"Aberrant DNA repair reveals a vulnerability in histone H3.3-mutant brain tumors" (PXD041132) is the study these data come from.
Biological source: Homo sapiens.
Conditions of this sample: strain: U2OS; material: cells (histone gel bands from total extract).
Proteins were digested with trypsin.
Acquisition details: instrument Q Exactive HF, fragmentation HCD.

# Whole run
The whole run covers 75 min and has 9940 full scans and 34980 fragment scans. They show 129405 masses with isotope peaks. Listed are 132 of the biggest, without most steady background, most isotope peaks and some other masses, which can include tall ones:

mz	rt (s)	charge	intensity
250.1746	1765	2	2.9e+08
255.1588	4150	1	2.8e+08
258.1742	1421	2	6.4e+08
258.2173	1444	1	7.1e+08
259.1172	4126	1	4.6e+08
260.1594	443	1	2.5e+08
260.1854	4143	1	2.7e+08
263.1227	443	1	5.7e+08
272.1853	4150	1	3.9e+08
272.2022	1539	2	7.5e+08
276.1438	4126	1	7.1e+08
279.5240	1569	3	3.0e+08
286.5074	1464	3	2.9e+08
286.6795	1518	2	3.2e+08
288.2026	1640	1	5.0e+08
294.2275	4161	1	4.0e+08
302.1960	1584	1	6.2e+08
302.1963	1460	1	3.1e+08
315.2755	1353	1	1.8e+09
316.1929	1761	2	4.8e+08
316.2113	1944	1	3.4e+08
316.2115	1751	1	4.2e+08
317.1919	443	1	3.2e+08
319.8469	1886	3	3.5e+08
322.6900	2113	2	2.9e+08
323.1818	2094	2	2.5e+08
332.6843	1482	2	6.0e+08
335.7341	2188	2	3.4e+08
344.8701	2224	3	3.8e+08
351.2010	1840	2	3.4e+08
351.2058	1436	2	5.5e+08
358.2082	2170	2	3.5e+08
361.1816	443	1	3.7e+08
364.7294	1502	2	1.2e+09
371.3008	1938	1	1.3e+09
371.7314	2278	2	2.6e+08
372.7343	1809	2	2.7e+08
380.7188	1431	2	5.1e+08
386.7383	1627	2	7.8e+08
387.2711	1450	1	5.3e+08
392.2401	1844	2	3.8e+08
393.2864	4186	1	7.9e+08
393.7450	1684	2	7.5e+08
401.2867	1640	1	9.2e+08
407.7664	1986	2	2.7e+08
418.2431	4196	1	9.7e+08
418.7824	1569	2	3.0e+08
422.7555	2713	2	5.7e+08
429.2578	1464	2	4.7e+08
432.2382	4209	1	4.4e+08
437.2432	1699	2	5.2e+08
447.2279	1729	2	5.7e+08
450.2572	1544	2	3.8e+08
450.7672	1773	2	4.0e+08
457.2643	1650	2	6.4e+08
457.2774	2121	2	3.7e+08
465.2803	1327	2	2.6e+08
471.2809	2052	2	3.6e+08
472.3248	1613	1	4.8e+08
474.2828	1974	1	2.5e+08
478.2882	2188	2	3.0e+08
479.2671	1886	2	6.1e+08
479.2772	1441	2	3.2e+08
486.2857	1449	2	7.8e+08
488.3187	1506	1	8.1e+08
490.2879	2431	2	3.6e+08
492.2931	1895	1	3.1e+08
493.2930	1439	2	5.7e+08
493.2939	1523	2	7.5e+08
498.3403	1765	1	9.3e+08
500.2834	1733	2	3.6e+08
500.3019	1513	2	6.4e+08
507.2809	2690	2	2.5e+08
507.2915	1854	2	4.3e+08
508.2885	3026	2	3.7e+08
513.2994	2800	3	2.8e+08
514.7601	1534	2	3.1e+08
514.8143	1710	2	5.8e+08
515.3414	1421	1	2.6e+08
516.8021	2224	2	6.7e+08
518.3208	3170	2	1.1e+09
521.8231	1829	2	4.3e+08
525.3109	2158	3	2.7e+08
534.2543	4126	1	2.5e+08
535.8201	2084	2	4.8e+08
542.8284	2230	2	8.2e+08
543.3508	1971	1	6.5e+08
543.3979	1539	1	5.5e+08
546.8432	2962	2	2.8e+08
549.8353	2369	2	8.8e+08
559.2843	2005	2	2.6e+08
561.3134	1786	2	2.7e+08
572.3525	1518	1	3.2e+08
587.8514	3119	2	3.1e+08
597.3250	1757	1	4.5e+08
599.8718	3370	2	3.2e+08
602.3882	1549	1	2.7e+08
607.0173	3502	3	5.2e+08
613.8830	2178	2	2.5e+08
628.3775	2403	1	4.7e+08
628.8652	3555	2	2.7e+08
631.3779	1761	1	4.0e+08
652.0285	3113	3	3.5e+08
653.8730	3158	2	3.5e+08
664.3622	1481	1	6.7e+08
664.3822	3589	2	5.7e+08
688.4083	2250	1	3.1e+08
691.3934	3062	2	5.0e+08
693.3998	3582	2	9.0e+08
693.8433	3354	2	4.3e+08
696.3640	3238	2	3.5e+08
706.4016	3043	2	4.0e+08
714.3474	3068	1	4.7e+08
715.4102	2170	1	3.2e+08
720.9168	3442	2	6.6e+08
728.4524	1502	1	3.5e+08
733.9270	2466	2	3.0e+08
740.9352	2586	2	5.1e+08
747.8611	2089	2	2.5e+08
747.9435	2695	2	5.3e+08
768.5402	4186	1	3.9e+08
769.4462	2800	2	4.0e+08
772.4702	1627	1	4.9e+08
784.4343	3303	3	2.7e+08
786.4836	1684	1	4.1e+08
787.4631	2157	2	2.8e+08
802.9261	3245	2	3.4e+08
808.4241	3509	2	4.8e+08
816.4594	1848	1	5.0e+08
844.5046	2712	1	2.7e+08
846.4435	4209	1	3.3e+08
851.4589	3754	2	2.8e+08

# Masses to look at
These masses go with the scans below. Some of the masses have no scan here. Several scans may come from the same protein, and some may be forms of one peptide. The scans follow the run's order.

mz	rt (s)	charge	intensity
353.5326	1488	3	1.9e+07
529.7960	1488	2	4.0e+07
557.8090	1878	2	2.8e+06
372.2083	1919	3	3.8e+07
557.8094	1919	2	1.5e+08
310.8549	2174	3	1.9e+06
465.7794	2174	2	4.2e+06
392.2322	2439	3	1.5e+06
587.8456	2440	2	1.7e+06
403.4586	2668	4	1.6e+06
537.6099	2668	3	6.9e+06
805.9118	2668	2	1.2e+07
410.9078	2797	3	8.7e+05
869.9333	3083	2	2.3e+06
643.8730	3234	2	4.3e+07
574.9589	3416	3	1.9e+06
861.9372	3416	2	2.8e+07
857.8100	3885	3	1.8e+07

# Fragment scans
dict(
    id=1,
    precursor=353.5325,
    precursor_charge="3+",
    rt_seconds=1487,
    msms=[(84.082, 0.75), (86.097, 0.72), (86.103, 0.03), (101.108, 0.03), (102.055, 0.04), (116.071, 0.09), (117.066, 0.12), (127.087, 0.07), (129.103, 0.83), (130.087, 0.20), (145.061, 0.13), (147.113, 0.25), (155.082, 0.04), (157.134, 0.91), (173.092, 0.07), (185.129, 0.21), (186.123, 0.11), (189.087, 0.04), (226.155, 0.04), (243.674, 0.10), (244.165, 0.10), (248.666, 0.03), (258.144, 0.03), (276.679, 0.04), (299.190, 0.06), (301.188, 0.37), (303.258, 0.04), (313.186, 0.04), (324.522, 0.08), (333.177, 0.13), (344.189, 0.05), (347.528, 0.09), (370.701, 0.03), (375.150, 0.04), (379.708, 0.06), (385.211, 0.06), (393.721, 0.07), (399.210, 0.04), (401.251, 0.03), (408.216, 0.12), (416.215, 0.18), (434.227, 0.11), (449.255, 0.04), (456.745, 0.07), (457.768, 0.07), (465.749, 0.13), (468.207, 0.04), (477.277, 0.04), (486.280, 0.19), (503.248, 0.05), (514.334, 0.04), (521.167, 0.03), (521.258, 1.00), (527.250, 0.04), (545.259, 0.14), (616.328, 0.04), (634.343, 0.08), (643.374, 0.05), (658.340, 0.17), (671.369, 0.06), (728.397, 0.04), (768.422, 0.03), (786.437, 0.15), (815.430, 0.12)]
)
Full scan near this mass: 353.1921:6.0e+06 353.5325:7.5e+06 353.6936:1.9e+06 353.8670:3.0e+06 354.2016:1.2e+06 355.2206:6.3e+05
Sequence: SGKKLEDGPK
Confidence in the match: 99%
Fragment ions: Imm-K-NH3 at 84.08, Imm-L/I at 86.10, Imm-K at 101.11, Imm-E at 102.06, a2 at 117.07, internal GP-CO at 127.09, y1-H2O at 129.10, y1-NH3 at 130.09, b2 at 145.06, y1 at 147.11, internal GP at 155.08, internal GK at 186.12, y2-H2O at 226.16, y2 at 244.17, b5-H2O²⁺ at 248.67, y3 at 301.19, b6-H2O²⁺ at 313.19, y9³⁺ at 324.52, precursor-H2O³⁺ at 347.53, b7-H2O²⁺ at 370.70, b7²⁺ at 379.71, y7-NH3²⁺ at 385.21, y7²⁺ at 393.72, b8-H2O²⁺ at 399.21, b4 at 401.25, b8²⁺ at 408.22, y4 at 416.22, y8-NH3²⁺ at 449.26, b9²⁺ at 456.75, y8²⁺ at 457.77, y9-H2O²⁺ at 477.28, y9²⁺ at 486.28, b5 at 514.33, y5-H2O at 527.25, y5 at 545.26, b6 at 643.37, y6 at 658.34, y7-H2O at 768.42, y7 at 786.44, b8 at 815.43

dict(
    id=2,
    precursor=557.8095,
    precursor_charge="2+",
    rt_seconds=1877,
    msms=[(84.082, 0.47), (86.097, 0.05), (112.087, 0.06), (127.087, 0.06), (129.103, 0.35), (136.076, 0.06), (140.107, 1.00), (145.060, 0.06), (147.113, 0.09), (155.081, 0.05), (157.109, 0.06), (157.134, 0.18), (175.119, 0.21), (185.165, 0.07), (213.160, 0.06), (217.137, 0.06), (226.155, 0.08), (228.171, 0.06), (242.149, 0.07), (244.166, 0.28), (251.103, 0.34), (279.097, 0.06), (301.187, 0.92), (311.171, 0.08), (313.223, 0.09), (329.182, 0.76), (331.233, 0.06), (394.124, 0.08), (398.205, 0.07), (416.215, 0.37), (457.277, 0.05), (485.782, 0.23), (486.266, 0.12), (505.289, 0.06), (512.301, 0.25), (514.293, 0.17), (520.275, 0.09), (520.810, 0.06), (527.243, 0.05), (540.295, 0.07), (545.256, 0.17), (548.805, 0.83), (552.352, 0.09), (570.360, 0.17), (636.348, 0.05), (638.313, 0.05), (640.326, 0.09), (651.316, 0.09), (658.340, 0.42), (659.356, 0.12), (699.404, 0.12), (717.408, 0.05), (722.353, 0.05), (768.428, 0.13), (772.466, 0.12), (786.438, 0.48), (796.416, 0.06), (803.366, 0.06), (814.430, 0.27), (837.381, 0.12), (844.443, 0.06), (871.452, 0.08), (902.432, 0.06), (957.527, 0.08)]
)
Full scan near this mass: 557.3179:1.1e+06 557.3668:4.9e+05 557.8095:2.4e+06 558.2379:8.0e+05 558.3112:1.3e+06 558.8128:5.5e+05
Compared with scan 1, this peptide measures about 56.03 Da heavier. Shared peaks include that scan's b2, y1, y2, y3, y4, y5, y6 and y7. Moved by the same mass, divided by the ion's charge: that scan's b4 to 457.28, b5 to 570.36, b6 to 699.40, b8 to 871.45, y8²⁺ to 485.78.
Sequence: SGK(prop)KLEDGPK
Confidence in the match: 90%
Fragment ions: Imm-K-NH3 at 84.08, Imm-L/I at 86.10, internal GP-CO at 127.09, y1-H2O at 129.10, b2 at 145.06, y1 at 147.11, internal GP at 155.08, y2-H2O at 226.16, internal GK(prop) at 242.15, y2 at 244.17, y3 at 301.19, b3-H2O at 311.17, internal K(prop)K at 313.22, b3 at 329.18, y4-H2O at 398.21, y4 at 416.22, b4 at 457.28, y8²⁺ at 485.78, y9-H2O²⁺ at 505.29, y9²⁺ at 514.29, y5-H2O at 527.24, y5 at 545.26, precursor-H2O²⁺ at 548.81, b5-H2O at 552.35, b5 at 570.36, y6-H2O at 640.33, y6 at 658.34, b6 at 699.40, y7-H2O at 768.43, y7 at 786.44, b7-H2O at 796.42, b7 at 814.43, b8 at 871.45

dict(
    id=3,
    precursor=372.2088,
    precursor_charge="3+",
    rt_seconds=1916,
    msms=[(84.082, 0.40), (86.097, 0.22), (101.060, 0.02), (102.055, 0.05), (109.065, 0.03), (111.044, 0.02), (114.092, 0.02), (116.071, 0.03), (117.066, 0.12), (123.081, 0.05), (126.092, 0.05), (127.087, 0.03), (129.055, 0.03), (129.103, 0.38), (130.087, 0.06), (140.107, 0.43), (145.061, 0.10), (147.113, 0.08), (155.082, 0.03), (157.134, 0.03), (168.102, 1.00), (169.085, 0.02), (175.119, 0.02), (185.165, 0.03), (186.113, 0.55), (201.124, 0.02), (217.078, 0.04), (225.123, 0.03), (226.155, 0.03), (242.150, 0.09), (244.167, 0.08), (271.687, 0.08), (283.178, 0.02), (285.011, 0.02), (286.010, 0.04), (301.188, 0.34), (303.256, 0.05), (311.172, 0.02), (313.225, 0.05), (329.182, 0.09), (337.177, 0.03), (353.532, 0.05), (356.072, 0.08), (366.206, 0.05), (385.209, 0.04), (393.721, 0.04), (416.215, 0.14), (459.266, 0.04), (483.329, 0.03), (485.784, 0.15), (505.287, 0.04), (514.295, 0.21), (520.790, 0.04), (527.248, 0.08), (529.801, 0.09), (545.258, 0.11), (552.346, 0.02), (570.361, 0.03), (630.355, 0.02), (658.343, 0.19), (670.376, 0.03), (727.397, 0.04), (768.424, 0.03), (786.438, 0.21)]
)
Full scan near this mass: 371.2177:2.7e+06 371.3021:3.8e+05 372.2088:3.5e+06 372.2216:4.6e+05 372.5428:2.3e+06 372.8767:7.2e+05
The same neutral mass as scan 2, at another charge. The peaks in common include that scan's y2, y3, y4, y5, y6, y7, y8²⁺ and y9²⁺.
Sequence: SGK(prop)KLEDGPK
Confidence in the match: 90%
Fragment ions: Imm-K-NH3 at 84.08, Imm-L/I at 86.10, Imm-E at 102.06, a2 at 117.07, y1-H2O at 129.10, y1-NH3 at 130.09, b2 at 145.06, y1 at 147.11, y2-H2O at 226.16, y2 at 244.17, y3-H2O at 283.18, y3 at 301.19, b3-H2O at 311.17, b3 at 329.18, precursor-H2O³⁺ at 366.21, y7-NH3²⁺ at 385.21, y7²⁺ at 393.72, y4 at 416.22, internal GK(prop)KL at 483.33, y8²⁺ at 485.78, y9-H2O²⁺ at 505.29, y9²⁺ at 514.30, y5-H2O at 527.25, y5 at 545.26, b5 at 570.36, y6 at 658.34, y7-H2O at 768.42, y7 at 786.44

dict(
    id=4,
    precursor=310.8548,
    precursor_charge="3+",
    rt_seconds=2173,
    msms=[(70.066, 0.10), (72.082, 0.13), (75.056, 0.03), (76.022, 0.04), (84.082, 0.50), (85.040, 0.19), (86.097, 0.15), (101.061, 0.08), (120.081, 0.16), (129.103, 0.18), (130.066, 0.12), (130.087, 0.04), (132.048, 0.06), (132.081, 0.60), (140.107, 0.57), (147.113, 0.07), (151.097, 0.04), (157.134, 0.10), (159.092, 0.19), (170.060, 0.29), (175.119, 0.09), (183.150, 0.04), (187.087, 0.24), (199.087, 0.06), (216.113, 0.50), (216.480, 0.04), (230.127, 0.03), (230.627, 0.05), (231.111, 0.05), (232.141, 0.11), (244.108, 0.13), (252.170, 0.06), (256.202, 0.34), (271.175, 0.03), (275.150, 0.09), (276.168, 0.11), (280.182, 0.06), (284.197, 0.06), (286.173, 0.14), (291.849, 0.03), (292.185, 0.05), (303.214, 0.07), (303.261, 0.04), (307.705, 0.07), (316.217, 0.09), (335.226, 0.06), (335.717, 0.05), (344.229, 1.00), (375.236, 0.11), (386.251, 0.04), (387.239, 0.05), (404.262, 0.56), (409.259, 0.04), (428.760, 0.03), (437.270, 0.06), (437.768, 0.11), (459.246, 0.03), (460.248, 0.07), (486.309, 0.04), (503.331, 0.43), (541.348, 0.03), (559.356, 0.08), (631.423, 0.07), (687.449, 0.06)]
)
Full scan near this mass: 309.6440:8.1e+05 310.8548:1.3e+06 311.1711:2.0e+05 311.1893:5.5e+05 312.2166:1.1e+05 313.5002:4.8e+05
Sequence: GWK(prop)VTRK
Confidence in the match: 90%
Fragment ions: Imm-V at 72.08, Imm-K-NH3 at 84.08, y1-H2O at 129.10, y1-NH3 at 130.09, y1 at 147.11, Imm-W at 159.09, a2 at 216.11, b2 at 244.11, y4²⁺ at 252.17, y6³⁺ at 291.85, y2 at 303.21, y5-H2O²⁺ at 335.23, y5-NH3²⁺ at 335.72, y5²⁺ at 344.23, y3-H2O at 386.25, y3-NH3 at 387.24, y3 at 404.26, y6-NH3²⁺ at 428.76, y6²⁺ at 437.27, y4-NH3 at 486.31, y4 at 503.33, internal K(prop)VTR at 541.35, y5 at 687.45

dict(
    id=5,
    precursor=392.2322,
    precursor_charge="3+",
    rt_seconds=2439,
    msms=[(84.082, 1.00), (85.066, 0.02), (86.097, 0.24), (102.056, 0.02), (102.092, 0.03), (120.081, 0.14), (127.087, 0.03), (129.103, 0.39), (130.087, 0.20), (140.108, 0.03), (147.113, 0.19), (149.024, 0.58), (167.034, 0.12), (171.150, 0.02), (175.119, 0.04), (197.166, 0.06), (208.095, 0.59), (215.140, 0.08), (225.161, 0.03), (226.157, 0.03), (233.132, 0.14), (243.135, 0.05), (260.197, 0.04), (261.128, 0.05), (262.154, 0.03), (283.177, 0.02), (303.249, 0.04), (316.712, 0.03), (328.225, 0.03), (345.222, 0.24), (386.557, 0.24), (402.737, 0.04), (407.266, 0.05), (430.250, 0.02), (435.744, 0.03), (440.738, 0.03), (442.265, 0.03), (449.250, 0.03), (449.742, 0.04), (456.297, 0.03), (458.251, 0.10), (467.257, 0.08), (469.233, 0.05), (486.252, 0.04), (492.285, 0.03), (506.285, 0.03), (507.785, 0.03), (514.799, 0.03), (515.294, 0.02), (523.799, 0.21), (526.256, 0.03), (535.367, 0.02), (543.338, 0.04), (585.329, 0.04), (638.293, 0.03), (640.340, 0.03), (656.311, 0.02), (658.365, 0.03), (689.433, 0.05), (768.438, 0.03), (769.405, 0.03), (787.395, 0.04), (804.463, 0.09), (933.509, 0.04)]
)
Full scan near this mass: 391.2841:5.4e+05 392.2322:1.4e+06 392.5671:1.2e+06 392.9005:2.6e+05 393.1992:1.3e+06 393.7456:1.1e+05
Sequence: KLEDGPKFLK
Confidence in the match: 99%
Fragment ions: Imm-K-NH3 at 84.08, Imm-L/I at 86.10, Imm-E at 102.06, Imm-F at 120.08, y1-H2O at 129.10, y1-NH3 at 130.09, y1 at 147.11, b2-NH3 at 225.16, y2 at 260.20, internal GPK at 283.18, y5²⁺ at 316.71, y6²⁺ at 345.22, precursor-NH3³⁺ at 386.56, y7²⁺ at 402.74, y3 at 407.27, b8-H2O²⁺ at 449.25, b8-NH3²⁺ at 449.74, b8²⁺ at 458.25, y8²⁺ at 467.26, b4-NH3 at 469.23, b4 at 486.25, b9-NH3²⁺ at 506.29, b9²⁺ at 514.80, y9²⁺ at 523.80, b5-NH3 at 526.26, y4 at 535.37, y6 at 689.43, y7 at 804.46, y8 at 933.51

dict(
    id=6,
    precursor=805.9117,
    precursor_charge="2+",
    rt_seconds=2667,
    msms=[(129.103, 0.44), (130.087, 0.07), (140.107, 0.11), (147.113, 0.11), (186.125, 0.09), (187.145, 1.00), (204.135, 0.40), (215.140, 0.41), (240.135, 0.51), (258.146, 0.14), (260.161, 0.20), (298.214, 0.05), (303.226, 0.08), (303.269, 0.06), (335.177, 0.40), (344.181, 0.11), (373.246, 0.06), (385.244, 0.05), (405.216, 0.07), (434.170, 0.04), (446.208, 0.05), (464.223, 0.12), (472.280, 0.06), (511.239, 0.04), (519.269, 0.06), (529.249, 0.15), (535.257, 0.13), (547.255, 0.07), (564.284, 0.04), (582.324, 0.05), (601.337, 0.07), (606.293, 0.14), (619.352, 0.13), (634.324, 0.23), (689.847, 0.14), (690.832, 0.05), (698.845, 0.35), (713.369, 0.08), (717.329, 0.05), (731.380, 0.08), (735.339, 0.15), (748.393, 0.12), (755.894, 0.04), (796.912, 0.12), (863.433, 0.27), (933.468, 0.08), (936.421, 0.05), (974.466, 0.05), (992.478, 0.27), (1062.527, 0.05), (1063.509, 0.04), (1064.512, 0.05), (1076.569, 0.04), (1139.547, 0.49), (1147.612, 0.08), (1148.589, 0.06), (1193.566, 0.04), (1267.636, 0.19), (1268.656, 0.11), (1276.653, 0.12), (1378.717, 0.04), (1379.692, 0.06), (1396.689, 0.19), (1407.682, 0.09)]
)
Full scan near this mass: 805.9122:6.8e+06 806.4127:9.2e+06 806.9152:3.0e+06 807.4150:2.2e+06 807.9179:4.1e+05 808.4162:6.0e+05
Sequence: TIEKFEKEAAEMGK
Confidence in the match: 99%
Fragment ions: y1-H2O at 129.10, y1-NH3 at 130.09, y1 at 147.11, y2-H2O at 186.13, a2 at 187.15, y2 at 204.14, b2 at 215.14, internal EK-H2O at 240.14, internal EK at 258.15, y3 at 335.18, b3 at 344.18, internal EKF at 405.22, y4-H2O at 446.21, y4 at 464.22, b4 at 472.28, y5 at 535.26, b5-H2O at 601.34, y6 at 606.29, b5 at 619.35, y11²⁺ at 634.32, y12-H2O²⁺ at 689.85, y12²⁺ at 698.85, y7-H2O at 717.33, y7 at 735.34, b6 at 748.39, precursor-H2O²⁺ at 796.91, y8 at 863.43, y9-H2O at 974.47, y9 at 992.48, b9 at 1076.57, y10 at 1139.55, b10 at 1147.61, y11 at 1267.64, b11 at 1276.65, a12 at 1379.69, y12 at 1396.69, b12 at 1407.68

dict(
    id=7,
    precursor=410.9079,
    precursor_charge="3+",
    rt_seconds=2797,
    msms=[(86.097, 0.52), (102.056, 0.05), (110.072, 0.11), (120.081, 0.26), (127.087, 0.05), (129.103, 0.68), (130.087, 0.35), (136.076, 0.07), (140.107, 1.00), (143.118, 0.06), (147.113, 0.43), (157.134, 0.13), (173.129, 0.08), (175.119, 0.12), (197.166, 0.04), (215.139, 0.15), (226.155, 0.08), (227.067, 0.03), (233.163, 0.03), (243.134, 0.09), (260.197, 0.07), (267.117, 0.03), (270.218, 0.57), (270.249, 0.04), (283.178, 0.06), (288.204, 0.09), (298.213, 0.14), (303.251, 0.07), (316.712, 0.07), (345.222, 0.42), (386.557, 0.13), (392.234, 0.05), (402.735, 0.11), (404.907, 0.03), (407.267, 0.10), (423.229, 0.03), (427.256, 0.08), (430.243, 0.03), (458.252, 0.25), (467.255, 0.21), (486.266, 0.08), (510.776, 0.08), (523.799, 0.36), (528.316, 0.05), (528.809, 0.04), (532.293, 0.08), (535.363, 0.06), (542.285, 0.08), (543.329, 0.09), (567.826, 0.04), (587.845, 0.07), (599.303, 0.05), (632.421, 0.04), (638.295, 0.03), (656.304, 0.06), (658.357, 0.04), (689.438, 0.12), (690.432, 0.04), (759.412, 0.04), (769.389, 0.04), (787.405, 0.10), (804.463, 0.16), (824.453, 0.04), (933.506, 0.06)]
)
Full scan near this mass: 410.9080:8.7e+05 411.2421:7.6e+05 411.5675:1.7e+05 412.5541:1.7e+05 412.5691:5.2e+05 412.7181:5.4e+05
Against scan 5, this peptide measures about 56.03 Da heavier. The peaks in common include scan 5's y5²⁺, y6, y6²⁺, y7, y7²⁺, y8, y8²⁺ and y9²⁺. Shifted by that mass, divided by the ion's charge: scan 5's b4 to 542.29, b8²⁺ to 486.27.
Sequence: K(prop)LEDGPKFLK
Confidence in the match: 80%
Lower-ranked matches: (prop)-KLEDGPKFLK (prob. 10%)
Fragment ions for the leading candidate: Imm-L/I at 86.10, Imm-E at 102.06, Imm-F at 120.08, y1-H2O at 129.10, y1-NH3 at 130.09, y1 at 147.11, a1 at 157.13, internal LE-CO at 215.14, internal PK at 226.16, internal LE at 243.13, y2 at 260.20, a2 at 270.22, internal GPK at 283.18, b2 at 298.21, y5²⁺ at 316.71, y6²⁺ at 345.22, y7²⁺ at 402.74, precursor-H2O³⁺ at 404.91, y3 at 407.27, b3 at 427.26, internal GPKF at 430.24, y8-H2O²⁺ at 458.25, y8²⁺ at 467.26, b8²⁺ at 486.27, y9²⁺ at 523.80, y4 at 535.36, b4 at 542.29, b5 at 599.30, y5 at 632.42, y6 at 689.44, y7 at 804.46, b7 at 824.45, y8 at 933.51

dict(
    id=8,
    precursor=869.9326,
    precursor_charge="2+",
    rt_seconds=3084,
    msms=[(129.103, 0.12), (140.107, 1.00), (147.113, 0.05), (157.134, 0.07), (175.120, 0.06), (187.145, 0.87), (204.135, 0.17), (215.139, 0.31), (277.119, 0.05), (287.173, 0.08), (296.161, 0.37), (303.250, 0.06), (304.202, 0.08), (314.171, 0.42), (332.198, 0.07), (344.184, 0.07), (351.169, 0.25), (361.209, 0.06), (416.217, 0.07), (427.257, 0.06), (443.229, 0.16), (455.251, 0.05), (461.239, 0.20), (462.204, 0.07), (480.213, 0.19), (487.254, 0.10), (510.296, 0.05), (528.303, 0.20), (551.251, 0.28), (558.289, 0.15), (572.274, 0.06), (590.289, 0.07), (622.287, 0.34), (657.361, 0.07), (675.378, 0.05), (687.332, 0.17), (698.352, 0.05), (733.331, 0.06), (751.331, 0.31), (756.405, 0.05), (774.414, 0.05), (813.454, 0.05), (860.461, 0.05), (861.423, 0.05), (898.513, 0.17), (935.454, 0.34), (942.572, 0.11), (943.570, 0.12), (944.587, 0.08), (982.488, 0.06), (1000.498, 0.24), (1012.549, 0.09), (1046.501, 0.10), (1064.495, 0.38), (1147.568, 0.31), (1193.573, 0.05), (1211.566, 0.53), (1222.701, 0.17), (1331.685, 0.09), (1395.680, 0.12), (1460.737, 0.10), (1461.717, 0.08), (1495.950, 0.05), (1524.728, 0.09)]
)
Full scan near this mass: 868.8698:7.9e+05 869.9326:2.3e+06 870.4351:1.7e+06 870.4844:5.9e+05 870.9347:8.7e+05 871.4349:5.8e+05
Compared with scan 6, the neutral mass is about 128.04 Da heavier. The peaks in common include scan 6's b2, b3, y1 and y2. Shifted by that mass, divided by the ion's charge: that scan's y11 to 1395.68, y11²⁺ to 698.35, y12 to 1524.73.
Sequence: TIEK(prop)FEK(prop)EAAEM(ox)GK
Confidence in the match: 90%
Fragment ions: y1-H2O at 129.10, y1 at 147.11, a2 at 187.15, y2 at 204.14, b2 at 215.14, internal FE at 277.12, y3-CH4SO at 287.17, internal EK(prop)-H2O at 296.16, internal K(prop)F-CO at 304.20, internal EK(prop) at 314.17, internal K(prop)F at 332.20, b3 at 344.18, y3 at 351.17, y4-CH4SO at 416.22, internal IEK(prop) at 427.26, internal EK(prop)F-H2O at 443.23, internal EK(prop)F at 461.24, y4-H2O at 462.20, y4 at 480.21, y5-CH4SO at 487.25, b4-H2O at 510.30, b4 at 528.30, y5 at 551.25, y6-CH4SO at 558.29, y6 at 622.29, b5-H2O at 657.36, b5 at 675.38, y7-CH4SO at 687.33, y11²⁺ at 698.35, y7 at 751.33, precursor-NH3²⁺ at 861.42, y8 at 935.45, y9-CH4SO at 1000.50, y9 at 1064.50, y10-CH4SO at 1147.57, y10 at 1211.57, y11-CH4SO at 1331.69, y11 at 1395.68, y12-CH4SO at 1460.74, y12 at 1524.73

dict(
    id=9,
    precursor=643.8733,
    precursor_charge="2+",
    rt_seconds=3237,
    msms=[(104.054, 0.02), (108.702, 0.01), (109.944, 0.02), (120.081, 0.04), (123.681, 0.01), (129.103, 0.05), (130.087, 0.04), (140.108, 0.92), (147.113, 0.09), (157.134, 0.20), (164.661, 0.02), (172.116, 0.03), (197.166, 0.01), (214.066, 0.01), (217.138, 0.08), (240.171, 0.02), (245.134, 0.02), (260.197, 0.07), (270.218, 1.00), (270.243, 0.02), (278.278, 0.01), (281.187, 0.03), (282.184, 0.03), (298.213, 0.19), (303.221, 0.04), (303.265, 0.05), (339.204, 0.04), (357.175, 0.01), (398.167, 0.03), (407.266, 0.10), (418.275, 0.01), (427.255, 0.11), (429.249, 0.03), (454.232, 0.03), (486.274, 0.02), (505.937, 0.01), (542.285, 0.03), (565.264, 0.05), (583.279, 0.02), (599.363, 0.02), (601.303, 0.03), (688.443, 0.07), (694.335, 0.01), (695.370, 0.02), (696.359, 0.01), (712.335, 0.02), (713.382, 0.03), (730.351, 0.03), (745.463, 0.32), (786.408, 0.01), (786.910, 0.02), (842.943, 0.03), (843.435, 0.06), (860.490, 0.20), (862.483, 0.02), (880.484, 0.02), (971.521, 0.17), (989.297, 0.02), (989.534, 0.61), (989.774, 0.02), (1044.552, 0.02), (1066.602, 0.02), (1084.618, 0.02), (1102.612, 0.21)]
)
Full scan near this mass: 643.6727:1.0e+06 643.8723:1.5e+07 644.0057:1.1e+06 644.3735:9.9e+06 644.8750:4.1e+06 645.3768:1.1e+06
Against scan 5, the neutral mass is about 112.06 Da heavier. Recurring here: that scan's y1, y2 and y3.
Sequence: K(prop)LEDGPK(prop)FLK
Confidence in the match: 90%
Fragment ions: Imm-F at 120.08, y1-H2O at 129.10, y1-NH3 at 130.09, y1 at 147.11, a1 at 157.13, y2 at 260.20, a2 at 270.22, b2-NH3 at 281.19, internal PK(prop) at 282.18, b2 at 298.21, internal GPK(prop) at 339.20, y3 at 407.27, b3 at 427.26, internal PK(prop)F at 429.25, internal DGPK(prop) at 454.23, internal GPK(prop)F at 486.27, b4 at 542.29, y5 at 688.44, b6 at 696.36, y6 at 745.46, y7 at 860.49, b7 at 880.48, y8-H2O at 971.52, y8 at 989.53, y9-H2O at 1084.62, y9 at 1102.61

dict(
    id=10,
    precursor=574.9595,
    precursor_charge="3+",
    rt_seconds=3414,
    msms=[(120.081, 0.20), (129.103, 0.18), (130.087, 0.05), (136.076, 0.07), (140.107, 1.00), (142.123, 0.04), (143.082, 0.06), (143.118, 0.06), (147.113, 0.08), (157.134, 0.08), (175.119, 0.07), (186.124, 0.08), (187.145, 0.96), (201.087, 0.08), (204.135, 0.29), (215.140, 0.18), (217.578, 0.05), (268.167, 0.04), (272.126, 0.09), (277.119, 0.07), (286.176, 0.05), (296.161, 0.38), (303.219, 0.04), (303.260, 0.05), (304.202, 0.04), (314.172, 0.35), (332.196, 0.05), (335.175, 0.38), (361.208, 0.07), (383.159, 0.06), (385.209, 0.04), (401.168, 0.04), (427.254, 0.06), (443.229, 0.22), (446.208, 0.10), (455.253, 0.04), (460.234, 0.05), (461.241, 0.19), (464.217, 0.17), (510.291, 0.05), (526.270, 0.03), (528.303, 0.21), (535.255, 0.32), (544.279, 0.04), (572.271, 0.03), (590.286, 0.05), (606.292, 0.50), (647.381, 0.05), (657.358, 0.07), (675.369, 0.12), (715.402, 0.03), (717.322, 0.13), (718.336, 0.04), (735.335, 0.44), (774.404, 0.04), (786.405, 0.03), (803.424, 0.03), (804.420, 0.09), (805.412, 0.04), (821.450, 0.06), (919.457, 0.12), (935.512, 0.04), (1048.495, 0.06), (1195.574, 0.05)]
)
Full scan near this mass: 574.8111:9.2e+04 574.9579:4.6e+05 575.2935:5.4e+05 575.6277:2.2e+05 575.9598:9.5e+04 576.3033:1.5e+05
Against scan 8, the neutral mass is about 15.99 Da lighter. Shared peaks include that scan's b2, b4, b5, y1 and y2. Shifted by that mass: that scan's y3 to 335.18, y4 to 464.22, y5 to 535.26, y6 to 606.29, y7 to 735.34.
Sequence: TIEK(prop)FEK(prop)EAAEMGK
Confidence in the match: 90%
Fragment ions: Imm-F at 120.08, y1-H2O at 129.10, y1-NH3 at 130.09, internal AA at 143.08, y1 at 147.11, y2-H2O at 186.12, a2 at 187.15, internal EA at 201.09, y2 at 204.14, b2 at 215.14, internal EAA at 272.13, internal FE at 277.12, internal EK(prop)-CO at 286.18, internal EK(prop)-H2O at 296.16, internal K(prop)F-CO at 304.20, internal EK(prop) at 314.17, internal K(prop)F at 332.20, y3 at 335.18, internal K(prop)EA at 385.21, internal EAAE at 401.17, internal IEK(prop) at 427.25, internal EK(prop)F-H2O at 443.23, y4-H2O at 446.21, y8²⁺ at 460.23, internal EK(prop)F at 461.24, y4 at 464.22, b4-H2O at 510.29, b4 at 528.30, y5 at 535.26, internal EK(prop)FE at 590.29, y6 at 606.29, a5 at 647.38, b5-H2O at 657.36, b5 at 675.37, y7-H2O at 717.32, y7 at 735.34, b6-H2O at 786.41, b6 at 804.42, y8 at 919.46, y9 at 1048.50, y10 at 1195.57

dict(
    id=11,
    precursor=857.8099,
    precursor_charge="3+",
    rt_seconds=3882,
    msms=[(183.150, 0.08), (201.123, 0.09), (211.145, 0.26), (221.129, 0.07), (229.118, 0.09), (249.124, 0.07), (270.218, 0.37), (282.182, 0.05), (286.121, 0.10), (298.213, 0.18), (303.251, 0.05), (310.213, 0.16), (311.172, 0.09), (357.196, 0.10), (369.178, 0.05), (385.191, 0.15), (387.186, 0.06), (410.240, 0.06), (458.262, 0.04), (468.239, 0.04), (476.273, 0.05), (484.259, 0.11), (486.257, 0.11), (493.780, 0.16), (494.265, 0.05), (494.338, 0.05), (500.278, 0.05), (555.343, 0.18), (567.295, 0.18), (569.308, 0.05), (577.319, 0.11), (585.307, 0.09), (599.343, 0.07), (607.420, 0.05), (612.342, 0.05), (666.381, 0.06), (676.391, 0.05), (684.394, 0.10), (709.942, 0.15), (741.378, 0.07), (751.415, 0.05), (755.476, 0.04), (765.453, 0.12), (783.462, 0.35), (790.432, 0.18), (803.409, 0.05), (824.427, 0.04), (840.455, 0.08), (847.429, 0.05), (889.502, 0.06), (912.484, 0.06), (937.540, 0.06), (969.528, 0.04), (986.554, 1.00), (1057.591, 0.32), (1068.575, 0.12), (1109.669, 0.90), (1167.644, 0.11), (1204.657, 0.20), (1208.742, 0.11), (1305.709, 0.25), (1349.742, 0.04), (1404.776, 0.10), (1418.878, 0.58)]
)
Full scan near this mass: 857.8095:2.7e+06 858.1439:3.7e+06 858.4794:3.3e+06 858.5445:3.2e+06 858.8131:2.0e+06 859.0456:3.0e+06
Sequence: VETGVLK(prop)PGMVVTFAPVNVTTEVK
Confidence in the match: 90%
Fragment ions: a2 at 201.12, internal TF-CO at 221.13, b2 at 229.12, internal TF at 249.12, internal LK(prop)-CO at 270.22, internal K(prop)P at 282.18, internal PGM at 286.12, internal LK(prop) at 298.21, internal PVN at 311.17, b4-H2O at 369.18, internal PGMV at 385.19, b4 at 387.19, internal PVNV at 410.24, y4-H2O at 458.26, y4 at 476.27, internal PGMVV at 484.26, b5 at 486.26, y9²⁺ at 493.78, internal VLK(prop)P at 494.34, y5 at 577.32, internal PGMVVT at 585.31, b6 at 599.34, y6 at 676.39, b13²⁺ at 684.39, b7-H2O at 765.45, b7 at 783.46, y7 at 790.43, y8 at 889.50, b9 at 937.54, y9-NH3 at 969.53, y9 at 986.55, y10 at 1057.59, b10 at 1068.58, b11 at 1167.64, y11 at 1204.66, y12 at 1305.71, b13-H2O at 1349.74, y13 at 1404.78

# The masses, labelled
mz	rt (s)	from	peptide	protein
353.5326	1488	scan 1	SGKKLEDGPK	EEF1A1 (or a close relative)
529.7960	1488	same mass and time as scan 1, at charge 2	SGKKLEDGPK	EEF1A1 (or a close relative)
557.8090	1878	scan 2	SGK(prop)KLEDGPK	EEF1A1 (or a close relative)
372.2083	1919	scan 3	SGK(prop)KLEDGPK	EEF1A1 (or a close relative)
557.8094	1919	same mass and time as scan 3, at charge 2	SGK(prop)KLEDGPK	EEF1A1 (or a close relative)
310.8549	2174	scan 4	GWK(prop)VTRK	EEF1A1 (or a close relative)
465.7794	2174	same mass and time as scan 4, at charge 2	GWK(prop)VTRK	EEF1A1 (or a close relative)
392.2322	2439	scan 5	KLEDGPKFLK	EEF1A1 (or a close relative)
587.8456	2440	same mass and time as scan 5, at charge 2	KLEDGPKFLK	EEF1A1 (or a close relative)
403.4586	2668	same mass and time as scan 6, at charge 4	TIEKFEKEAAEMGK	EEF1A1 (or a close relative)
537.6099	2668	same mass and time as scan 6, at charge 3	TIEKFEKEAAEMGK	EEF1A1 (or a close relative)
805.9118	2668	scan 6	TIEKFEKEAAEMGK	EEF1A1 (or a close relative)
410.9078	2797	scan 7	K(prop)LEDGPKFLK (site uncertain)	EEF1A1 (or a close relative)
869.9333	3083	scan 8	TIEK(prop)FEK(prop)EAAEM(ox)GK	EEF1A1 (or a close relative)
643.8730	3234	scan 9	K(prop)LEDGPK(prop)FLK	EEF1A1 (or a close relative)
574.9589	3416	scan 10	TIEK(prop)FEK(prop)EAAEMGK	EEF1A1 (or a close relative)
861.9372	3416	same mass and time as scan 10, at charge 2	TIEK(prop)FEK(prop)EAAEMGK	EEF1A1 (or a close relative)
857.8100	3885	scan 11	VETGVLK(prop)PGMVVTFAPVNVTTEVK	EEF1A1 (or a close relative)

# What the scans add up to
- Scans 1, 2, 3, 4, 5, 6, 7, 8, 9, 10 and 11: 5 peptides of Elongation factor 1-alpha 1 (EEF1A1, P68104). These scans cover residues 38-51, 213-219, 267-290 and 383-395 of its 462 residues. Each could also come from a close relative.